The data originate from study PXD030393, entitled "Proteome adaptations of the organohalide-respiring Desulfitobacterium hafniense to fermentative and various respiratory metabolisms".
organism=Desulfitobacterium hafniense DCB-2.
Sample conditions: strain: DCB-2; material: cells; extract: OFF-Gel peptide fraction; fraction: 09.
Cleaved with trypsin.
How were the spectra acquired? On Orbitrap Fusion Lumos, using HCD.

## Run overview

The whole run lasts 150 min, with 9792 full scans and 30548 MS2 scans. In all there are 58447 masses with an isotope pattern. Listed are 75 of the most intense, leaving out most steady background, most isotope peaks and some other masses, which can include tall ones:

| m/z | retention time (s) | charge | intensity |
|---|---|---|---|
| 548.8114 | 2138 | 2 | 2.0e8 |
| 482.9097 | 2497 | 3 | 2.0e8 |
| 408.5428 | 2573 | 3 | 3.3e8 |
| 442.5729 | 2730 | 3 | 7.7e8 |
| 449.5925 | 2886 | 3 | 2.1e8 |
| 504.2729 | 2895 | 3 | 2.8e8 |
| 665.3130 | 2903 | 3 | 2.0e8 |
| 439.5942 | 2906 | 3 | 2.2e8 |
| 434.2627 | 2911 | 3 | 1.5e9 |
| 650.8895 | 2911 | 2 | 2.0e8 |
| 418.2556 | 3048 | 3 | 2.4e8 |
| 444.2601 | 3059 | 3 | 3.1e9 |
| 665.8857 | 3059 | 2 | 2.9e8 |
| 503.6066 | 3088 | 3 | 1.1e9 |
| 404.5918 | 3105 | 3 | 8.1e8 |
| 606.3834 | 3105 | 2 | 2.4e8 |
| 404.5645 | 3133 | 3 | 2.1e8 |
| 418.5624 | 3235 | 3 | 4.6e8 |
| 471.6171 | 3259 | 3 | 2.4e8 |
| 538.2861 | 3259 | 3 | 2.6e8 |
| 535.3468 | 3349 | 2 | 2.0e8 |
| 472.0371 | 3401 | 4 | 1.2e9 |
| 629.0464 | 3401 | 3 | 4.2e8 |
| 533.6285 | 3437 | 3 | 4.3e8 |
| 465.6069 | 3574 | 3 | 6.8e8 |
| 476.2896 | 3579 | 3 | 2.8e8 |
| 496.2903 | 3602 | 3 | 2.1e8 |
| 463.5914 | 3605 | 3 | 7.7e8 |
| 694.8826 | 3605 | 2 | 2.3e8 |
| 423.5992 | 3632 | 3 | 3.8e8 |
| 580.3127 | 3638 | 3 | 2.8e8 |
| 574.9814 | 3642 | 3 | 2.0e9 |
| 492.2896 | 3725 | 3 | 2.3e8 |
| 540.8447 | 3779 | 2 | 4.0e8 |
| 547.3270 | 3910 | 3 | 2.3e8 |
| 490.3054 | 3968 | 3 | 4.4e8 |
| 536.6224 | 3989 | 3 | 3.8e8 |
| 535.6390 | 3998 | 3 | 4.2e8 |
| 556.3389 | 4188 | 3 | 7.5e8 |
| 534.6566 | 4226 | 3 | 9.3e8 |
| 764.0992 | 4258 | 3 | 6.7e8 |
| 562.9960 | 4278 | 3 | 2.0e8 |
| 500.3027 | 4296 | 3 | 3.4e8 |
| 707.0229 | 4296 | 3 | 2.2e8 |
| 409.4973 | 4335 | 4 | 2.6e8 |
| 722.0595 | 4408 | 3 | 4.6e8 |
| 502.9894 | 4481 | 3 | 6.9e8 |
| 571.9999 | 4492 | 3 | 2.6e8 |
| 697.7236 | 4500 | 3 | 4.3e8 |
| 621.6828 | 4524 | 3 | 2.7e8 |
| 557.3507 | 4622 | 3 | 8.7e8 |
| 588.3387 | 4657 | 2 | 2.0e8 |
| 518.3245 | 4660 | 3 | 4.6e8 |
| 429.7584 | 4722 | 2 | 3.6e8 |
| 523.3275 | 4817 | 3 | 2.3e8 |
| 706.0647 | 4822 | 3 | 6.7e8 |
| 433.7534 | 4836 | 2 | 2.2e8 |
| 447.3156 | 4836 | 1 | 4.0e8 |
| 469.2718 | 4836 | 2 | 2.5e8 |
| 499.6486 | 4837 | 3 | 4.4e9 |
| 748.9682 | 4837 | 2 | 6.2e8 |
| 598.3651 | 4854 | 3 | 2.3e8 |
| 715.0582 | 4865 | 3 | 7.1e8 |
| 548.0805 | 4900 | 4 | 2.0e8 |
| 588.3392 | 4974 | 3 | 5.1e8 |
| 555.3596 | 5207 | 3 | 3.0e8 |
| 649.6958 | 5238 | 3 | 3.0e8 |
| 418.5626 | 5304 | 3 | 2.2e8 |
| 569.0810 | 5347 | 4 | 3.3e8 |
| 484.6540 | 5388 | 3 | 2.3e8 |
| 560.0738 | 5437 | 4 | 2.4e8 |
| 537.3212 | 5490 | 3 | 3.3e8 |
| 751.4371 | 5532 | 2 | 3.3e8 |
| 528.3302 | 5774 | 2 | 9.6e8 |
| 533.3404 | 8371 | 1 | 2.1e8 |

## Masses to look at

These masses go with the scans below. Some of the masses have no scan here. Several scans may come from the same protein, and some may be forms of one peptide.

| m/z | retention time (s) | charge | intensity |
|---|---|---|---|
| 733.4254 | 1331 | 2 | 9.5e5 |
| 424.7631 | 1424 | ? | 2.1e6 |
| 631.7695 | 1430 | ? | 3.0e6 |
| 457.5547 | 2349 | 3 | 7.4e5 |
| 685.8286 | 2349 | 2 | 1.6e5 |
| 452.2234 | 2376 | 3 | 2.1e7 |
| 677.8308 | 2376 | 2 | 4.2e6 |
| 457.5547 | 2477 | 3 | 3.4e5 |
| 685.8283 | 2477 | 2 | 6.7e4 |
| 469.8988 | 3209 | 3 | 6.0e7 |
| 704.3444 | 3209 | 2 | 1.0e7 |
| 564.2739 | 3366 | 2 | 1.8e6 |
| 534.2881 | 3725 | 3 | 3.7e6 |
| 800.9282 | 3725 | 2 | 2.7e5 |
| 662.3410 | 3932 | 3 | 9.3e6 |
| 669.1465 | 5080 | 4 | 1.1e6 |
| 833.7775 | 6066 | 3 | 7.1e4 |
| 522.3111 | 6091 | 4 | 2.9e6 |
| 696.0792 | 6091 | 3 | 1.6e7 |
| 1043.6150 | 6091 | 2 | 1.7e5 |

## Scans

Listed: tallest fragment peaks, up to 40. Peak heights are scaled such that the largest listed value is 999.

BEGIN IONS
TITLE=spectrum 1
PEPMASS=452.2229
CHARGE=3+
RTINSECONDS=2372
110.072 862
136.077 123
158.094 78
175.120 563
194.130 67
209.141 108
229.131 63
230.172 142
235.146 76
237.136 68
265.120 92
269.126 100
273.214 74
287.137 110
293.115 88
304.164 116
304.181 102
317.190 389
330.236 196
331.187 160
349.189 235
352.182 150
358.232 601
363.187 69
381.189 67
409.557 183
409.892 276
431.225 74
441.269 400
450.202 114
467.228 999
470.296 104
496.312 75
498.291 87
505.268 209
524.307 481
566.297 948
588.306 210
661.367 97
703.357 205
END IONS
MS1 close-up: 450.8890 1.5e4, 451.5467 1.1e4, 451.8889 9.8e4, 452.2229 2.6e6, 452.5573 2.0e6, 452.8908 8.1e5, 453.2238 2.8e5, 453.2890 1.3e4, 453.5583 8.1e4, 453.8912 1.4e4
Peak identities: 110.072 -> Imm-H, 136.077 -> Imm-Y, 158.094 -> y1-NH3, 175.120 -> y1, 209.141 -> internal HV-CO, 230.172 -> cleaved tag, 237.136 -> internal HV, 265.120 -> internal YE-CO, 287.137 -> y2-NH3, 293.115 -> internal YE, 304.164 -> y2, 330.236 -> a1, 352.182 -> y5^2+, 358.232 -> b1, 441.269 -> b2-CH4SO, 450.202 -> y3-NH3, 467.228 -> y3, 505.268 -> b2, 566.297 -> y4, 588.306 -> b3-CH4SO, 703.357 -> y5
Rank 1: (tmt)-QM(ox)M(ox)HVYER (secure, 99%)

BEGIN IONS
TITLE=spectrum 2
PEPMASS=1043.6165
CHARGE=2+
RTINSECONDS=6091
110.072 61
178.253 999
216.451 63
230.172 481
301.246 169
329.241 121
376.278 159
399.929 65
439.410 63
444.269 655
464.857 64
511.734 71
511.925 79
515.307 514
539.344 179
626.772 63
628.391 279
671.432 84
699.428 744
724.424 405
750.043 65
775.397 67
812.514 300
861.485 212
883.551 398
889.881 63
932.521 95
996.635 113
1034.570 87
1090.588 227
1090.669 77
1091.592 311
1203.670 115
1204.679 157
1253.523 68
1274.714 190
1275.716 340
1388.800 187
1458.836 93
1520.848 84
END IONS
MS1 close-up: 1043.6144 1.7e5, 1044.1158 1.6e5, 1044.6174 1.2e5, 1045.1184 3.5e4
Peak identities: 110.072 -> Imm-H, 230.172 -> cleaved tag, 301.246 -> a1, 329.241 -> b1, 376.278 -> y1, 444.269 -> b2, 515.307 -> b3, 539.344 -> y2, 628.391 -> b4, 671.432 -> a5, 699.428 -> b5, 724.424 -> y4, 812.514 -> b6, 861.485 -> y5, 883.551 -> b7, 932.521 -> y6, 996.635 -> b8, 1090.588 -> y8, 1203.670 -> y9, 1204.679 -> y9 M+1, 1274.714 -> y10, 1458.836 -> y12
Rank 1: (tmt)-VDALAIAIGTAHGQYK(tmt) (secure, 99%)

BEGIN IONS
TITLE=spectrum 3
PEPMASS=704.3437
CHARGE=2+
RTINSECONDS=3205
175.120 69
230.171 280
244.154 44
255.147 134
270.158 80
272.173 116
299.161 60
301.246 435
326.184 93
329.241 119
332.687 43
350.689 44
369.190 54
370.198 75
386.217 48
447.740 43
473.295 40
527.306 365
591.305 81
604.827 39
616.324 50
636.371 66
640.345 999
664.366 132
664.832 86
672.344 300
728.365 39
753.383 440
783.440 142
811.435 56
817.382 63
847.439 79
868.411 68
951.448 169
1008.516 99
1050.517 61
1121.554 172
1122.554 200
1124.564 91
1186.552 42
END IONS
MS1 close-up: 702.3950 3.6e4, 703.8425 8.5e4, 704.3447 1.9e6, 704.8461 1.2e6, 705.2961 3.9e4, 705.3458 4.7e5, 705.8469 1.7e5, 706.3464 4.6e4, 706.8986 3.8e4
Peak identities: 175.120 -> y1, 230.171 -> cleaved tag, 255.147 -> y2-NH3, 272.173 -> y2, 301.246 -> a1, 329.241 -> b1, 369.190 -> y3-NH3, 386.217 -> y3, 527.306 -> b3-CH4SO, 591.305 -> b3, 616.324 -> y5-CH4SO, 664.366 -> b4-CH4SO, 672.344 -> precursor-CH4SO^2+, 728.365 -> b4, 753.383 -> y6-CH4SO, 811.435 -> b5-CH4SO, 817.382 -> y6, 868.411 -> y7-CH4SO
Rank 1: (tmt)-VM(ox)DHFM(ox)NPR (secure, 99%)

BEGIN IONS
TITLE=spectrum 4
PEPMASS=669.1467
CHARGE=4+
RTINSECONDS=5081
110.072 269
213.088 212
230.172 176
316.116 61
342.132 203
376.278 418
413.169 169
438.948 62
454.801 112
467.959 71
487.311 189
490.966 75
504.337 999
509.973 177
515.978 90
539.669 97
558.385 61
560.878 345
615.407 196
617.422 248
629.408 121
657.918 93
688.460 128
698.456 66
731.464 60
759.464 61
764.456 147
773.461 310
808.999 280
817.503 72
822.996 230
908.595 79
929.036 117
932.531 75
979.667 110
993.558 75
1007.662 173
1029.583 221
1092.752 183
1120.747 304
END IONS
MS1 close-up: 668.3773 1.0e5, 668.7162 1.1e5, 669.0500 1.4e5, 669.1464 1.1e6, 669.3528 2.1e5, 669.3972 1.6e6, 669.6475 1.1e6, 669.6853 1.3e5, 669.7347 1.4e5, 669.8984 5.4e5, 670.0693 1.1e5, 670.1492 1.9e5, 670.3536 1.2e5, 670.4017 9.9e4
Peak identities: 110.072 -> Imm-H, 213.088 -> internal PD, 230.172 -> cleaved tag, 316.116 -> internal DEA, 342.132 -> internal PDE, 376.278 -> y1, 413.169 -> internal PDEA, 438.948 -> b10^3+, 454.801 -> b6^2+, 467.959 -> b11^3+, 487.311 -> y2-NH3, 504.337 -> y2, 515.978 -> b13^3+, 560.878 -> b8^2+, 617.422 -> y3, 629.408 -> b9^2+, 657.918 -> b10^2+, 688.460 -> y4, 698.456 -> b4, 764.456 -> b13-H2O^2+, 773.461 -> b13^2+, 817.503 -> y5, 822.996 -> b14^2+, 908.595 -> b6, 929.036 -> b16^2+, 932.531 -> y6, 979.667 -> a7, 993.558 -> b17^2+, 1007.662 -> b7, 1029.583 -> y7, 1092.752 -> a8, 1120.747 -> b8
Rank 1: (tmt)-RVNVPIVLHGSSGVPDEAIQK(tmt) (secure, 99%)

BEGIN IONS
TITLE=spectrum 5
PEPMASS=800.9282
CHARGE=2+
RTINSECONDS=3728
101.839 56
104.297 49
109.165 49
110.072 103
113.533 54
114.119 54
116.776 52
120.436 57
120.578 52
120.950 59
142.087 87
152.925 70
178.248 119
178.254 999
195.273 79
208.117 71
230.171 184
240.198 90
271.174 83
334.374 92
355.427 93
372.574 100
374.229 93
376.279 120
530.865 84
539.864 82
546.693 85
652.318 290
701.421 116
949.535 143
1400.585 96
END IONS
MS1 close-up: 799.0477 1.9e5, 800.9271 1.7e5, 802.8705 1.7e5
Peak identities: 110.072 -> Imm-H, 230.171 -> cleaved tag, 374.229 -> b2, 376.279 -> y1, 652.318 -> b4, 701.421 -> y4, 949.535 -> y6
Rank 1: (tmt)-GSYDTFSHTK(tmt) (probable, 90%)

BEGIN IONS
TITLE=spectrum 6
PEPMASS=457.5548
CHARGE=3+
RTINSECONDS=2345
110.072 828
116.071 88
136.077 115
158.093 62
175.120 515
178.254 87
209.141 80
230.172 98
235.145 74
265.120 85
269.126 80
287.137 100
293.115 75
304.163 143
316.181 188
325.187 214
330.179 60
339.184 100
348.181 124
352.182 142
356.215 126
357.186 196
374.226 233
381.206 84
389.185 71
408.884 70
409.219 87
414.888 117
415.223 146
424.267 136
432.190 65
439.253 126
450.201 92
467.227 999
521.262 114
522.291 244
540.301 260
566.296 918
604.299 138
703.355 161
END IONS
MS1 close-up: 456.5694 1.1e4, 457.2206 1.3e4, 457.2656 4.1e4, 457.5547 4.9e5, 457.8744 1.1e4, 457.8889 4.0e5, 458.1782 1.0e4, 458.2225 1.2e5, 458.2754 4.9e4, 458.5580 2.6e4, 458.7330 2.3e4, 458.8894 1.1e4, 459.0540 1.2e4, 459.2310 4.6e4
Compared with scan 1, this peptide measures about 16.00 Da heavier. Recurring here: that scan's y1, y2, y3, y4, y5 and y5^2+. Shifted by that mass: that scan's b2 to 521.262.
Peak identities: 110.072 -> Imm-H, 136.077 -> Imm-Y, 158.093 -> y1-NH3, 175.120 -> y1, 230.172 -> cleaved tag, 265.120 -> internal YE-CO, 287.137 -> y2-NH3, 293.115 -> internal YE, 304.163 -> y2, 352.182 -> y5^2+, 450.201 -> y3-NH3, 467.227 -> y3, 521.262 -> b2, 566.296 -> y4, 604.299 -> b3-CH4SO, 703.355 -> y5
Rank 1: (tmt)-QM(diox)M(ox)HVYER (probable, 90%)

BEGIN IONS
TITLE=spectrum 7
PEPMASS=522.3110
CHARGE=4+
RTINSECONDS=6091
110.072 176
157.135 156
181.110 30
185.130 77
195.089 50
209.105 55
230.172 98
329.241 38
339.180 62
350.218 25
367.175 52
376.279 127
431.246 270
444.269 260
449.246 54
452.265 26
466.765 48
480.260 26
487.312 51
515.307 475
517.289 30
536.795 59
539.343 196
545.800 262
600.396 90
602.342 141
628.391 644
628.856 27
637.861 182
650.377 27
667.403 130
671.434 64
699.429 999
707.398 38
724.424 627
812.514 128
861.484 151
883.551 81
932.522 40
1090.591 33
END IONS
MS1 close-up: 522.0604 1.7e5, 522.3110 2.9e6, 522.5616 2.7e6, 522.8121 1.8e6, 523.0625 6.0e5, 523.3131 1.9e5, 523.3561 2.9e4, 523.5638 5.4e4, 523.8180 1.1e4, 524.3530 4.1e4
Same neutral mass as scan 2, at another charge and at about the same time. Recurring here: that scan's b6, b7, y1, y2, y4, y5, y6 and y8.
Peak identities: 110.072 -> Imm-H, 157.135 -> internal AL-CO, 181.110 -> internal AH-CO, 185.130 -> internal AL, 195.089 -> internal HG, 209.105 -> internal AH, 230.172 -> cleaved tag, 329.241 -> b1, 367.175 -> internal GTAH, 376.279 -> y1, 431.246 -> y5^2+, 444.269 -> b2, 466.765 -> y6^2+, 487.312 -> a3, 515.307 -> b3, 517.289 -> y7^2+, 536.795 -> y8-H2O^2+, 539.343 -> y2, 545.800 -> y8^2+, 600.396 -> a4, 602.342 -> y9^2+, 628.391 -> b4, 628.856 -> y10-H2O^2+, 637.861 -> y10^2+, 650.377 -> y3-NH3, 667.403 -> y3, 671.434 -> a5, 699.429 -> b5, 707.398 -> y4-NH3, 724.424 -> y4, 812.514 -> b6, 861.484 -> y5, 883.551 -> b7, 932.522 -> y6, 1090.591 -> y8
Rank 1: (tmt)-VDALAIAIGTAHGQYK(tmt) (secure, 99%)

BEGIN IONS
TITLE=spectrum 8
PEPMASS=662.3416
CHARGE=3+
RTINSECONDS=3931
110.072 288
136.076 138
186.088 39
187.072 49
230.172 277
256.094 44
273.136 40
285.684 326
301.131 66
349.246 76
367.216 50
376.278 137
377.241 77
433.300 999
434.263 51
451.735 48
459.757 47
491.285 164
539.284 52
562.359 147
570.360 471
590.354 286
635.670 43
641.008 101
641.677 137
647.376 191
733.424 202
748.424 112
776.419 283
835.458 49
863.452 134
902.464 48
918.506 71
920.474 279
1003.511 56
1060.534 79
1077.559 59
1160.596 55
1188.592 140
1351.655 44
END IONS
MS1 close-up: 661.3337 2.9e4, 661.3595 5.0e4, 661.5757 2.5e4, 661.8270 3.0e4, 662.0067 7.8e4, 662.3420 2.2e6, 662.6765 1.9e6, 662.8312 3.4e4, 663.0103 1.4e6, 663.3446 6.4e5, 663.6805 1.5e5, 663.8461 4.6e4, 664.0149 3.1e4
Peak identities: 110.072 -> Imm-H, 136.076 -> Imm-Y, 186.088 -> internal GQ, 187.072 -> internal GE, 230.172 -> cleaved tag, 273.136 -> internal YH-CO, 285.684 -> y3^2+, 301.131 -> internal YH, 349.246 -> a1, 367.216 -> y4^2+, 376.278 -> y1, 377.241 -> b1, 433.300 -> y2, 434.263 -> b2, 459.757 -> y6^2+, 491.285 -> b3, 562.359 -> a4, 570.360 -> y3, 590.354 -> b4, 641.008 -> precursor-CH4SO^3+, 647.376 -> b5, 733.424 -> y4, 748.424 -> a6, 776.419 -> b6, 835.458 -> a7, 863.452 -> b7, 902.464 -> b8-H2O, 918.506 -> y6, 920.474 -> b8, 1003.511 -> b9-CH4SO, 1060.534 -> b10-CH4SO, 1188.592 -> b11-CH4SO, 1351.655 -> b12-CH4SO
Rank 1: (tmt)-FGGVGESGM(ox)GQYHGK(tmt) (secure, 99%)

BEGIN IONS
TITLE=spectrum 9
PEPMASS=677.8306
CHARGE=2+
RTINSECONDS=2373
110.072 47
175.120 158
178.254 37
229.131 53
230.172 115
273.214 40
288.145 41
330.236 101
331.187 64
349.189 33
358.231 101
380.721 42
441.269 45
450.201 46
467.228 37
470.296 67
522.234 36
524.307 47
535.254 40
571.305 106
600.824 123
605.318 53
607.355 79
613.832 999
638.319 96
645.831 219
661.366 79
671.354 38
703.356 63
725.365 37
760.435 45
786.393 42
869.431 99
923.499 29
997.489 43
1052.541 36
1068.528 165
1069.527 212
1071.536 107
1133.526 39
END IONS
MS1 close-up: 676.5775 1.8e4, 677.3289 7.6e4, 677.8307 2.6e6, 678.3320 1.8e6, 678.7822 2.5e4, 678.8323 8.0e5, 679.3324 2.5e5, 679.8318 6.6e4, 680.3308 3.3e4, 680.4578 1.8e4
Same neutral mass as scan 1, in a different charge state and at about the same time. The peaks in common include that scan's b1, y1, y3 and y5.
Peak identities: 110.072 -> Imm-H, 175.120 -> y1, 230.172 -> cleaved tag, 330.236 -> a1, 358.231 -> b1, 441.269 -> b2-CH4SO, 450.201 -> y3-NH3, 467.228 -> y3, 645.831 -> precursor-CH4SO^2+, 703.356 -> y5, 725.365 -> b4-CH4SO, 786.393 -> y6-CH4SO
Rank 1: (tmt)-QM(ox)M(ox)HVYER (probable, 90%)

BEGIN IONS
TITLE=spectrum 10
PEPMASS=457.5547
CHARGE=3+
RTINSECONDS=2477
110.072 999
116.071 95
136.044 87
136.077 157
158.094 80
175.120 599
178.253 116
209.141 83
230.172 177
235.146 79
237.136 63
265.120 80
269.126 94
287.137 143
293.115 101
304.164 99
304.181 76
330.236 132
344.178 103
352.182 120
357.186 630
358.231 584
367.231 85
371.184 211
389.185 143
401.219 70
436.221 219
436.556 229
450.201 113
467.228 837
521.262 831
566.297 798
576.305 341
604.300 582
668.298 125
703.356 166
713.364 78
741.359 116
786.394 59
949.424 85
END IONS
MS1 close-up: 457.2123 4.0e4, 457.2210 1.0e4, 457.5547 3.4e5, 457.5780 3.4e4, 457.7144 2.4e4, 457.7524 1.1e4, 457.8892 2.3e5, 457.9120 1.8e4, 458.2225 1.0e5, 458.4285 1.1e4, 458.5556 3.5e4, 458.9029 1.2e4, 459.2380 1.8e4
Same precursor as scan 6, but 2 min later. Shared peaks include scan 6's b2, y1, y2, y3, y4, y5 and y5^2+.
Peak identities: 110.072 -> Imm-H, 136.077 -> Imm-Y, 158.094 -> y1-NH3, 175.120 -> y1, 209.141 -> internal HV-CO, 230.172 -> cleaved tag, 237.136 -> internal HV, 265.120 -> internal YE-CO, 287.137 -> y2-NH3, 293.115 -> internal YE, 304.164 -> y2, 330.236 -> a1, 352.182 -> y5^2+, 358.231 -> b1, 436.221 -> precursor-CH4SO^3+, 436.556 -> precursor-CH4SO^3+ M+1, 450.201 -> y3-NH3, 467.228 -> y3, 521.262 -> b2, 566.297 -> y4, 604.300 -> b3-CH4SO, 668.298 -> b3, 703.356 -> y5, 741.359 -> b4-CH4SO, 786.394 -> y6-CH4SO, 949.424 -> y7-CH4SO
Rank 1: (tmt)-QM(diox)M(ox)HVYER (probable, 90%)

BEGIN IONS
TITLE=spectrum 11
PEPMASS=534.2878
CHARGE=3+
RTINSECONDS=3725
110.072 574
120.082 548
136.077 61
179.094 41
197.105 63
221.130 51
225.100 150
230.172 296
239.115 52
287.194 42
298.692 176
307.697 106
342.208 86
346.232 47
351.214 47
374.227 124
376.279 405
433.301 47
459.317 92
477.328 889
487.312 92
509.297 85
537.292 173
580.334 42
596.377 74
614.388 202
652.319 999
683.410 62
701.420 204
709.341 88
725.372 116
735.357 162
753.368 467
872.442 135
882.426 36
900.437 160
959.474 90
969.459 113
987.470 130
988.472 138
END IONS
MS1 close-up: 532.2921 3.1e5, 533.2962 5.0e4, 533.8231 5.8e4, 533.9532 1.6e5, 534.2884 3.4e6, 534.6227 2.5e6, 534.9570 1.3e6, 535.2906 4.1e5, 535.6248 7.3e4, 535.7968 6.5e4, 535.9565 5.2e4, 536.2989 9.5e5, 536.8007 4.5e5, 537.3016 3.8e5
Same neutral mass as scan 5, in a different charge state and at about the same time. The peaks in common include scan 5's b2, b4, y1 and y4.
Peak identities: 110.072 -> Imm-H, 120.082 -> Imm-F, 136.077 -> Imm-Y, 197.105 -> internal SH-CO, 225.100 -> internal SH, 230.172 -> cleaved tag, 239.115 -> internal HT, 287.194 -> b1, 298.692 -> y3-H2O^2+, 307.697 -> y3^2+, 342.208 -> y4-H2O^2+, 346.232 -> a2, 351.214 -> y4^2+, 374.227 -> b2, 376.279 -> y1, 459.317 -> y2-H2O, 477.328 -> y2, 509.297 -> a3, 537.292 -> b3, 596.377 -> y3-H2O, 614.388 -> y3, 652.319 -> b4, 683.410 -> y4-H2O, 701.420 -> y4, 725.372 -> a5, 735.357 -> b5-H2O, 753.368 -> b5, 872.442 -> a6, 882.426 -> b6-H2O, 900.437 -> b6, 959.474 -> a7, 969.459 -> b7-H2O, 987.470 -> b7, 988.472 -> b7 M+1
Rank 1: (tmt)-GSYDTFSHTK(tmt) (secure, 99%)

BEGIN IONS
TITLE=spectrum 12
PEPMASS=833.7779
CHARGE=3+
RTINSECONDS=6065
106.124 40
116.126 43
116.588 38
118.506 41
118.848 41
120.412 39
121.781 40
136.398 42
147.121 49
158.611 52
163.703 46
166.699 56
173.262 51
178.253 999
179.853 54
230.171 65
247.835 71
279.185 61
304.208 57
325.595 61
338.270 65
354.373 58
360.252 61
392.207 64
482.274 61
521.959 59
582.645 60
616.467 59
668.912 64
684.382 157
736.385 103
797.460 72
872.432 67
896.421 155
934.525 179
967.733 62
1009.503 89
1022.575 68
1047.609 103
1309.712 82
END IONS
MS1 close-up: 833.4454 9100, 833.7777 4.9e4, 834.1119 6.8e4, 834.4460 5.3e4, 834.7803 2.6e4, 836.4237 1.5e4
Peak identities: 230.171 -> cleaved tag, 482.274 -> y4-NH3, 684.382 -> y6, 736.385 -> b6, 797.460 -> y7, 896.421 -> b7, 934.525 -> y8, 1009.503 -> b8, 1047.609 -> y9
Rank 1: (tmt)-TSFGGGC(cam)INDTIIHLANPNLR (probable, 90%)

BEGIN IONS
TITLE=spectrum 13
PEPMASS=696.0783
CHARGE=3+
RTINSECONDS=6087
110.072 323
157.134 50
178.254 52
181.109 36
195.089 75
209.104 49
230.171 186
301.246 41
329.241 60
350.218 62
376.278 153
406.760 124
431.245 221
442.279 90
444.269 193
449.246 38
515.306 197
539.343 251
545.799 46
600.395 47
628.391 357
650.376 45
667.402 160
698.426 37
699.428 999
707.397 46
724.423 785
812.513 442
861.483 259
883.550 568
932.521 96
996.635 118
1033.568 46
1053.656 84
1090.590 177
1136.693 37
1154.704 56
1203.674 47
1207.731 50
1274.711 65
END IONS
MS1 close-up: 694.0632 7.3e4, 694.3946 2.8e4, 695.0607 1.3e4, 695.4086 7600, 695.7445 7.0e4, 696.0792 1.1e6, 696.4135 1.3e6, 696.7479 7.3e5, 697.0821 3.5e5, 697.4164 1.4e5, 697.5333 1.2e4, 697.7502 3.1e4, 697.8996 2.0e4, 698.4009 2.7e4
Same neutral mass as scan 7, at another charge and at about the same time. Shared peaks include scan 7's y2, y3, y4, y5, y5^2+, y6, y8 and y8^2+.
Peak identities: 110.072 -> Imm-H, 181.109 -> internal AH-CO, 195.089 -> internal HG, 209.104 -> internal AH, 230.171 -> cleaved tag, 301.246 -> a1, 329.241 -> b1, 376.278 -> y1, 431.245 -> y5^2+, 444.269 -> b2, 515.306 -> b3, 539.343 -> y2, 545.799 -> y8^2+, 600.395 -> a4, 628.391 -> b4, 650.376 -> y3-NH3, 667.402 -> y3, 699.428 -> b5, 707.397 -> y4-NH3, 724.423 -> y4, 812.513 -> b6, 861.483 -> y5, 883.550 -> b7, 932.521 -> y6, 996.635 -> b8, 1033.568 -> y7, 1053.656 -> b9, 1090.590 -> y8, 1136.693 -> b10-H2O, 1154.704 -> b10, 1203.674 -> y9, 1207.731 -> b11-H2O, 1274.711 -> y10
Rank 1: (tmt)-VDALAIAIGTAHGQYK(tmt) (secure, 99%)

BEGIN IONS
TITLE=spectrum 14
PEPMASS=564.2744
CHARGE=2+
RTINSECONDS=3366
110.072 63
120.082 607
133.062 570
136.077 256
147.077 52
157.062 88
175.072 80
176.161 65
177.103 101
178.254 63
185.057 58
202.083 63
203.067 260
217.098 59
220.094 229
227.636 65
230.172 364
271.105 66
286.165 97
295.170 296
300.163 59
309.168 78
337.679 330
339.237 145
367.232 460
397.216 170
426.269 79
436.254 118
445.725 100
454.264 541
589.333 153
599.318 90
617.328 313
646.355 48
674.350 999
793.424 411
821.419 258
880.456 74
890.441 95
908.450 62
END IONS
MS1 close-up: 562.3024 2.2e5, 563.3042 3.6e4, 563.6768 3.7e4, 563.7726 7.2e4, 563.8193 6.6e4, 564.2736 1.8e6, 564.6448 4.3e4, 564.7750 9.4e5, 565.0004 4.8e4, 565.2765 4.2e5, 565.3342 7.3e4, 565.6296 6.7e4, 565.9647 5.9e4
Peak identities: 110.072 -> Imm-H, 120.082 -> Imm-F, 133.062 -> y1, 136.077 -> Imm-Y, 147.077 -> internal SS-CO, 157.062 -> internal SS-H2O, 175.072 -> internal SS, 202.083 -> y2-H2O, 203.067 -> y2-NH3, 220.094 -> y2, 230.172 -> cleaved tag, 337.679 -> b4^2+, 339.237 -> a1, 367.232 -> b1, 426.269 -> a2, 436.254 -> b2-H2O, 445.725 -> b6-H2O^2+, 454.264 -> b2, 589.333 -> a3, 599.318 -> b3-H2O, 617.328 -> b3, 646.355 -> a4, 674.350 -> b4, 793.424 -> a5, 821.419 -> b5, 880.456 -> a6, 890.441 -> b6-H2O, 908.450 -> b6
Rank 1: (tmt)-HSYGFSSN (secure, 99%)

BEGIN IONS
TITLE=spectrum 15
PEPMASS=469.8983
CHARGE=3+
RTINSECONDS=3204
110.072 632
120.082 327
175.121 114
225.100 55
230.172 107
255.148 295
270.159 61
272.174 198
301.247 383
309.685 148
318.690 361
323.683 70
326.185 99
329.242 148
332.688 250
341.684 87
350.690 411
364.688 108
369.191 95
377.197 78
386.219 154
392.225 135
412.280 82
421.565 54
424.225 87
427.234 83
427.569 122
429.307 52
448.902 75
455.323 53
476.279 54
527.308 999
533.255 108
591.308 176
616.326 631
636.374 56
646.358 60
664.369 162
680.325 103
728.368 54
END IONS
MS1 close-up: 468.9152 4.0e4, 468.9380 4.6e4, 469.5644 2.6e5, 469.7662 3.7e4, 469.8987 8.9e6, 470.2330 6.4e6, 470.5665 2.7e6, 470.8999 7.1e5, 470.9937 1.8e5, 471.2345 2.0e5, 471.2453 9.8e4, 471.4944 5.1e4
The same neutral mass as scan 3, in a different charge state and at about the same time. The peaks in common include scan 3's b1, b3, b4, y1, y2 and y3.
Peak identities: 110.072 -> Imm-H, 120.082 -> Imm-F, 175.121 -> y1, 230.172 -> cleaved tag, 255.148 -> y2-NH3, 272.174 -> y2, 301.247 -> a1, 329.242 -> b1, 364.688 -> b4^2+, 369.191 -> y3-NH3, 386.219 -> y3, 412.280 -> b2-CH4SO, 476.279 -> b2, 527.308 -> b3-CH4SO, 533.255 -> y4, 591.308 -> b3, 616.326 -> y5-CH4SO, 664.369 -> b4-CH4SO, 680.325 -> y5, 728.368 -> b4
Rank 1: (tmt)-VM(ox)DHFM(ox)NPR (secure, 99%)

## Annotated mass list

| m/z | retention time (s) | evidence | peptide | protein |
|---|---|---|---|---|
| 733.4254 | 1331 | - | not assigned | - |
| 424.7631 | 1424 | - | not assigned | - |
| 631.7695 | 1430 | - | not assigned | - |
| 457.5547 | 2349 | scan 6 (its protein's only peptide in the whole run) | (tmt)-QM(diox)M(ox)HVYER | UTP--glucose-1-phosphate uridylyltransferase (B8FWL7) (rests on one peptide) |
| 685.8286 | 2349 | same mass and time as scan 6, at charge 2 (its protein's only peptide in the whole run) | (tmt)-QM(diox)M(ox)HVYER | UTP--glucose-1-phosphate uridylyltransferase (B8FWL7) (rests on one peptide) |
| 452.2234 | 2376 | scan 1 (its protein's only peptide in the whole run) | (tmt)-QM(ox)M(ox)HVYER | UTP--glucose-1-phosphate uridylyltransferase (B8FWL7) (rests on one peptide) |
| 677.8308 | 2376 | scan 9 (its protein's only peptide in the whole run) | (tmt)-QM(ox)M(ox)HVYER | UTP--glucose-1-phosphate uridylyltransferase (B8FWL7) (rests on one peptide) |
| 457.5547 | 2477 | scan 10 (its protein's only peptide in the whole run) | (tmt)-QM(diox)M(ox)HVYER | UTP--glucose-1-phosphate uridylyltransferase (B8FWL7) (rests on one peptide) |
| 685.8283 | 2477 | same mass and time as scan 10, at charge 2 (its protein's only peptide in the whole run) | (tmt)-QM(diox)M(ox)HVYER | UTP--glucose-1-phosphate uridylyltransferase (B8FWL7) (rests on one peptide) |
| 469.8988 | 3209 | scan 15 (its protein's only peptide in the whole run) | (tmt)-VM(ox)DHFM(ox)NPR | FeS cluster assembly scaffold protein NifU (B8FQR0) (rests on one peptide) |
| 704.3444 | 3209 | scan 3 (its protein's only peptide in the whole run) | (tmt)-VM(ox)DHFM(ox)NPR | FeS cluster assembly scaffold protein NifU (B8FQR0) (rests on one peptide) |
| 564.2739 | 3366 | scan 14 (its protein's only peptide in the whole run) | (tmt)-HSYGFSSN | Transcriptional regulator, LysR family (B8G0Z2) (rests on one peptide) |
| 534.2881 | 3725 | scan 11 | (tmt)-GSYDTFSHTK(tmt) | Aldehyde dehydrogenase (B8FSK4) |
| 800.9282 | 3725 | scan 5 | (tmt)-GSYDTFSHTK(tmt) | Aldehyde dehydrogenase (B8FSK4) |
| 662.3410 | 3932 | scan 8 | (tmt)-FGGVGESGM(ox)GQYHGK(tmt) | Aldehyde dehydrogenase (B8FSK4) |
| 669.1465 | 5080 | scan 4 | (tmt)-RVNVPIVLHGSSGVPDEAIQK(tmt) | Fructose-1,6-bisphosphate aldolase, class II (B8FZ82) |
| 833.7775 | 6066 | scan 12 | (tmt)-TSFGGGC(cam)INDTIIHLANPNLR | Aldehyde dehydrogenase (B8FSK4) |
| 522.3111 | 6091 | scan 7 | (tmt)-VDALAIAIGTAHGQYK(tmt) | Fructose-1,6-bisphosphate aldolase, class II (B8FZ82) |
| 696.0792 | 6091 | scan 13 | (tmt)-VDALAIAIGTAHGQYK(tmt) | Fructose-1,6-bisphosphate aldolase, class II (B8FZ82) |
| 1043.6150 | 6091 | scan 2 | (tmt)-VDALAIAIGTAHGQYK(tmt) | Fructose-1,6-bisphosphate aldolase, class II (B8FZ82) |

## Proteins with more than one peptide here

- Scans 2, 4, 7 and 13: 2 peptides of Fructose-1,6-bisphosphate aldolase, class II (Dhaf_4839, B8FZ82). These scans cover residues 169-184 and 200-220 of its 284 residues.
- Scans 5, 8, 11 and 12: 3 peptides of Aldehyde dehydrogenase (Dhaf_2181, B8FSK4). These scans cover residues 381-426 of its 456 residues.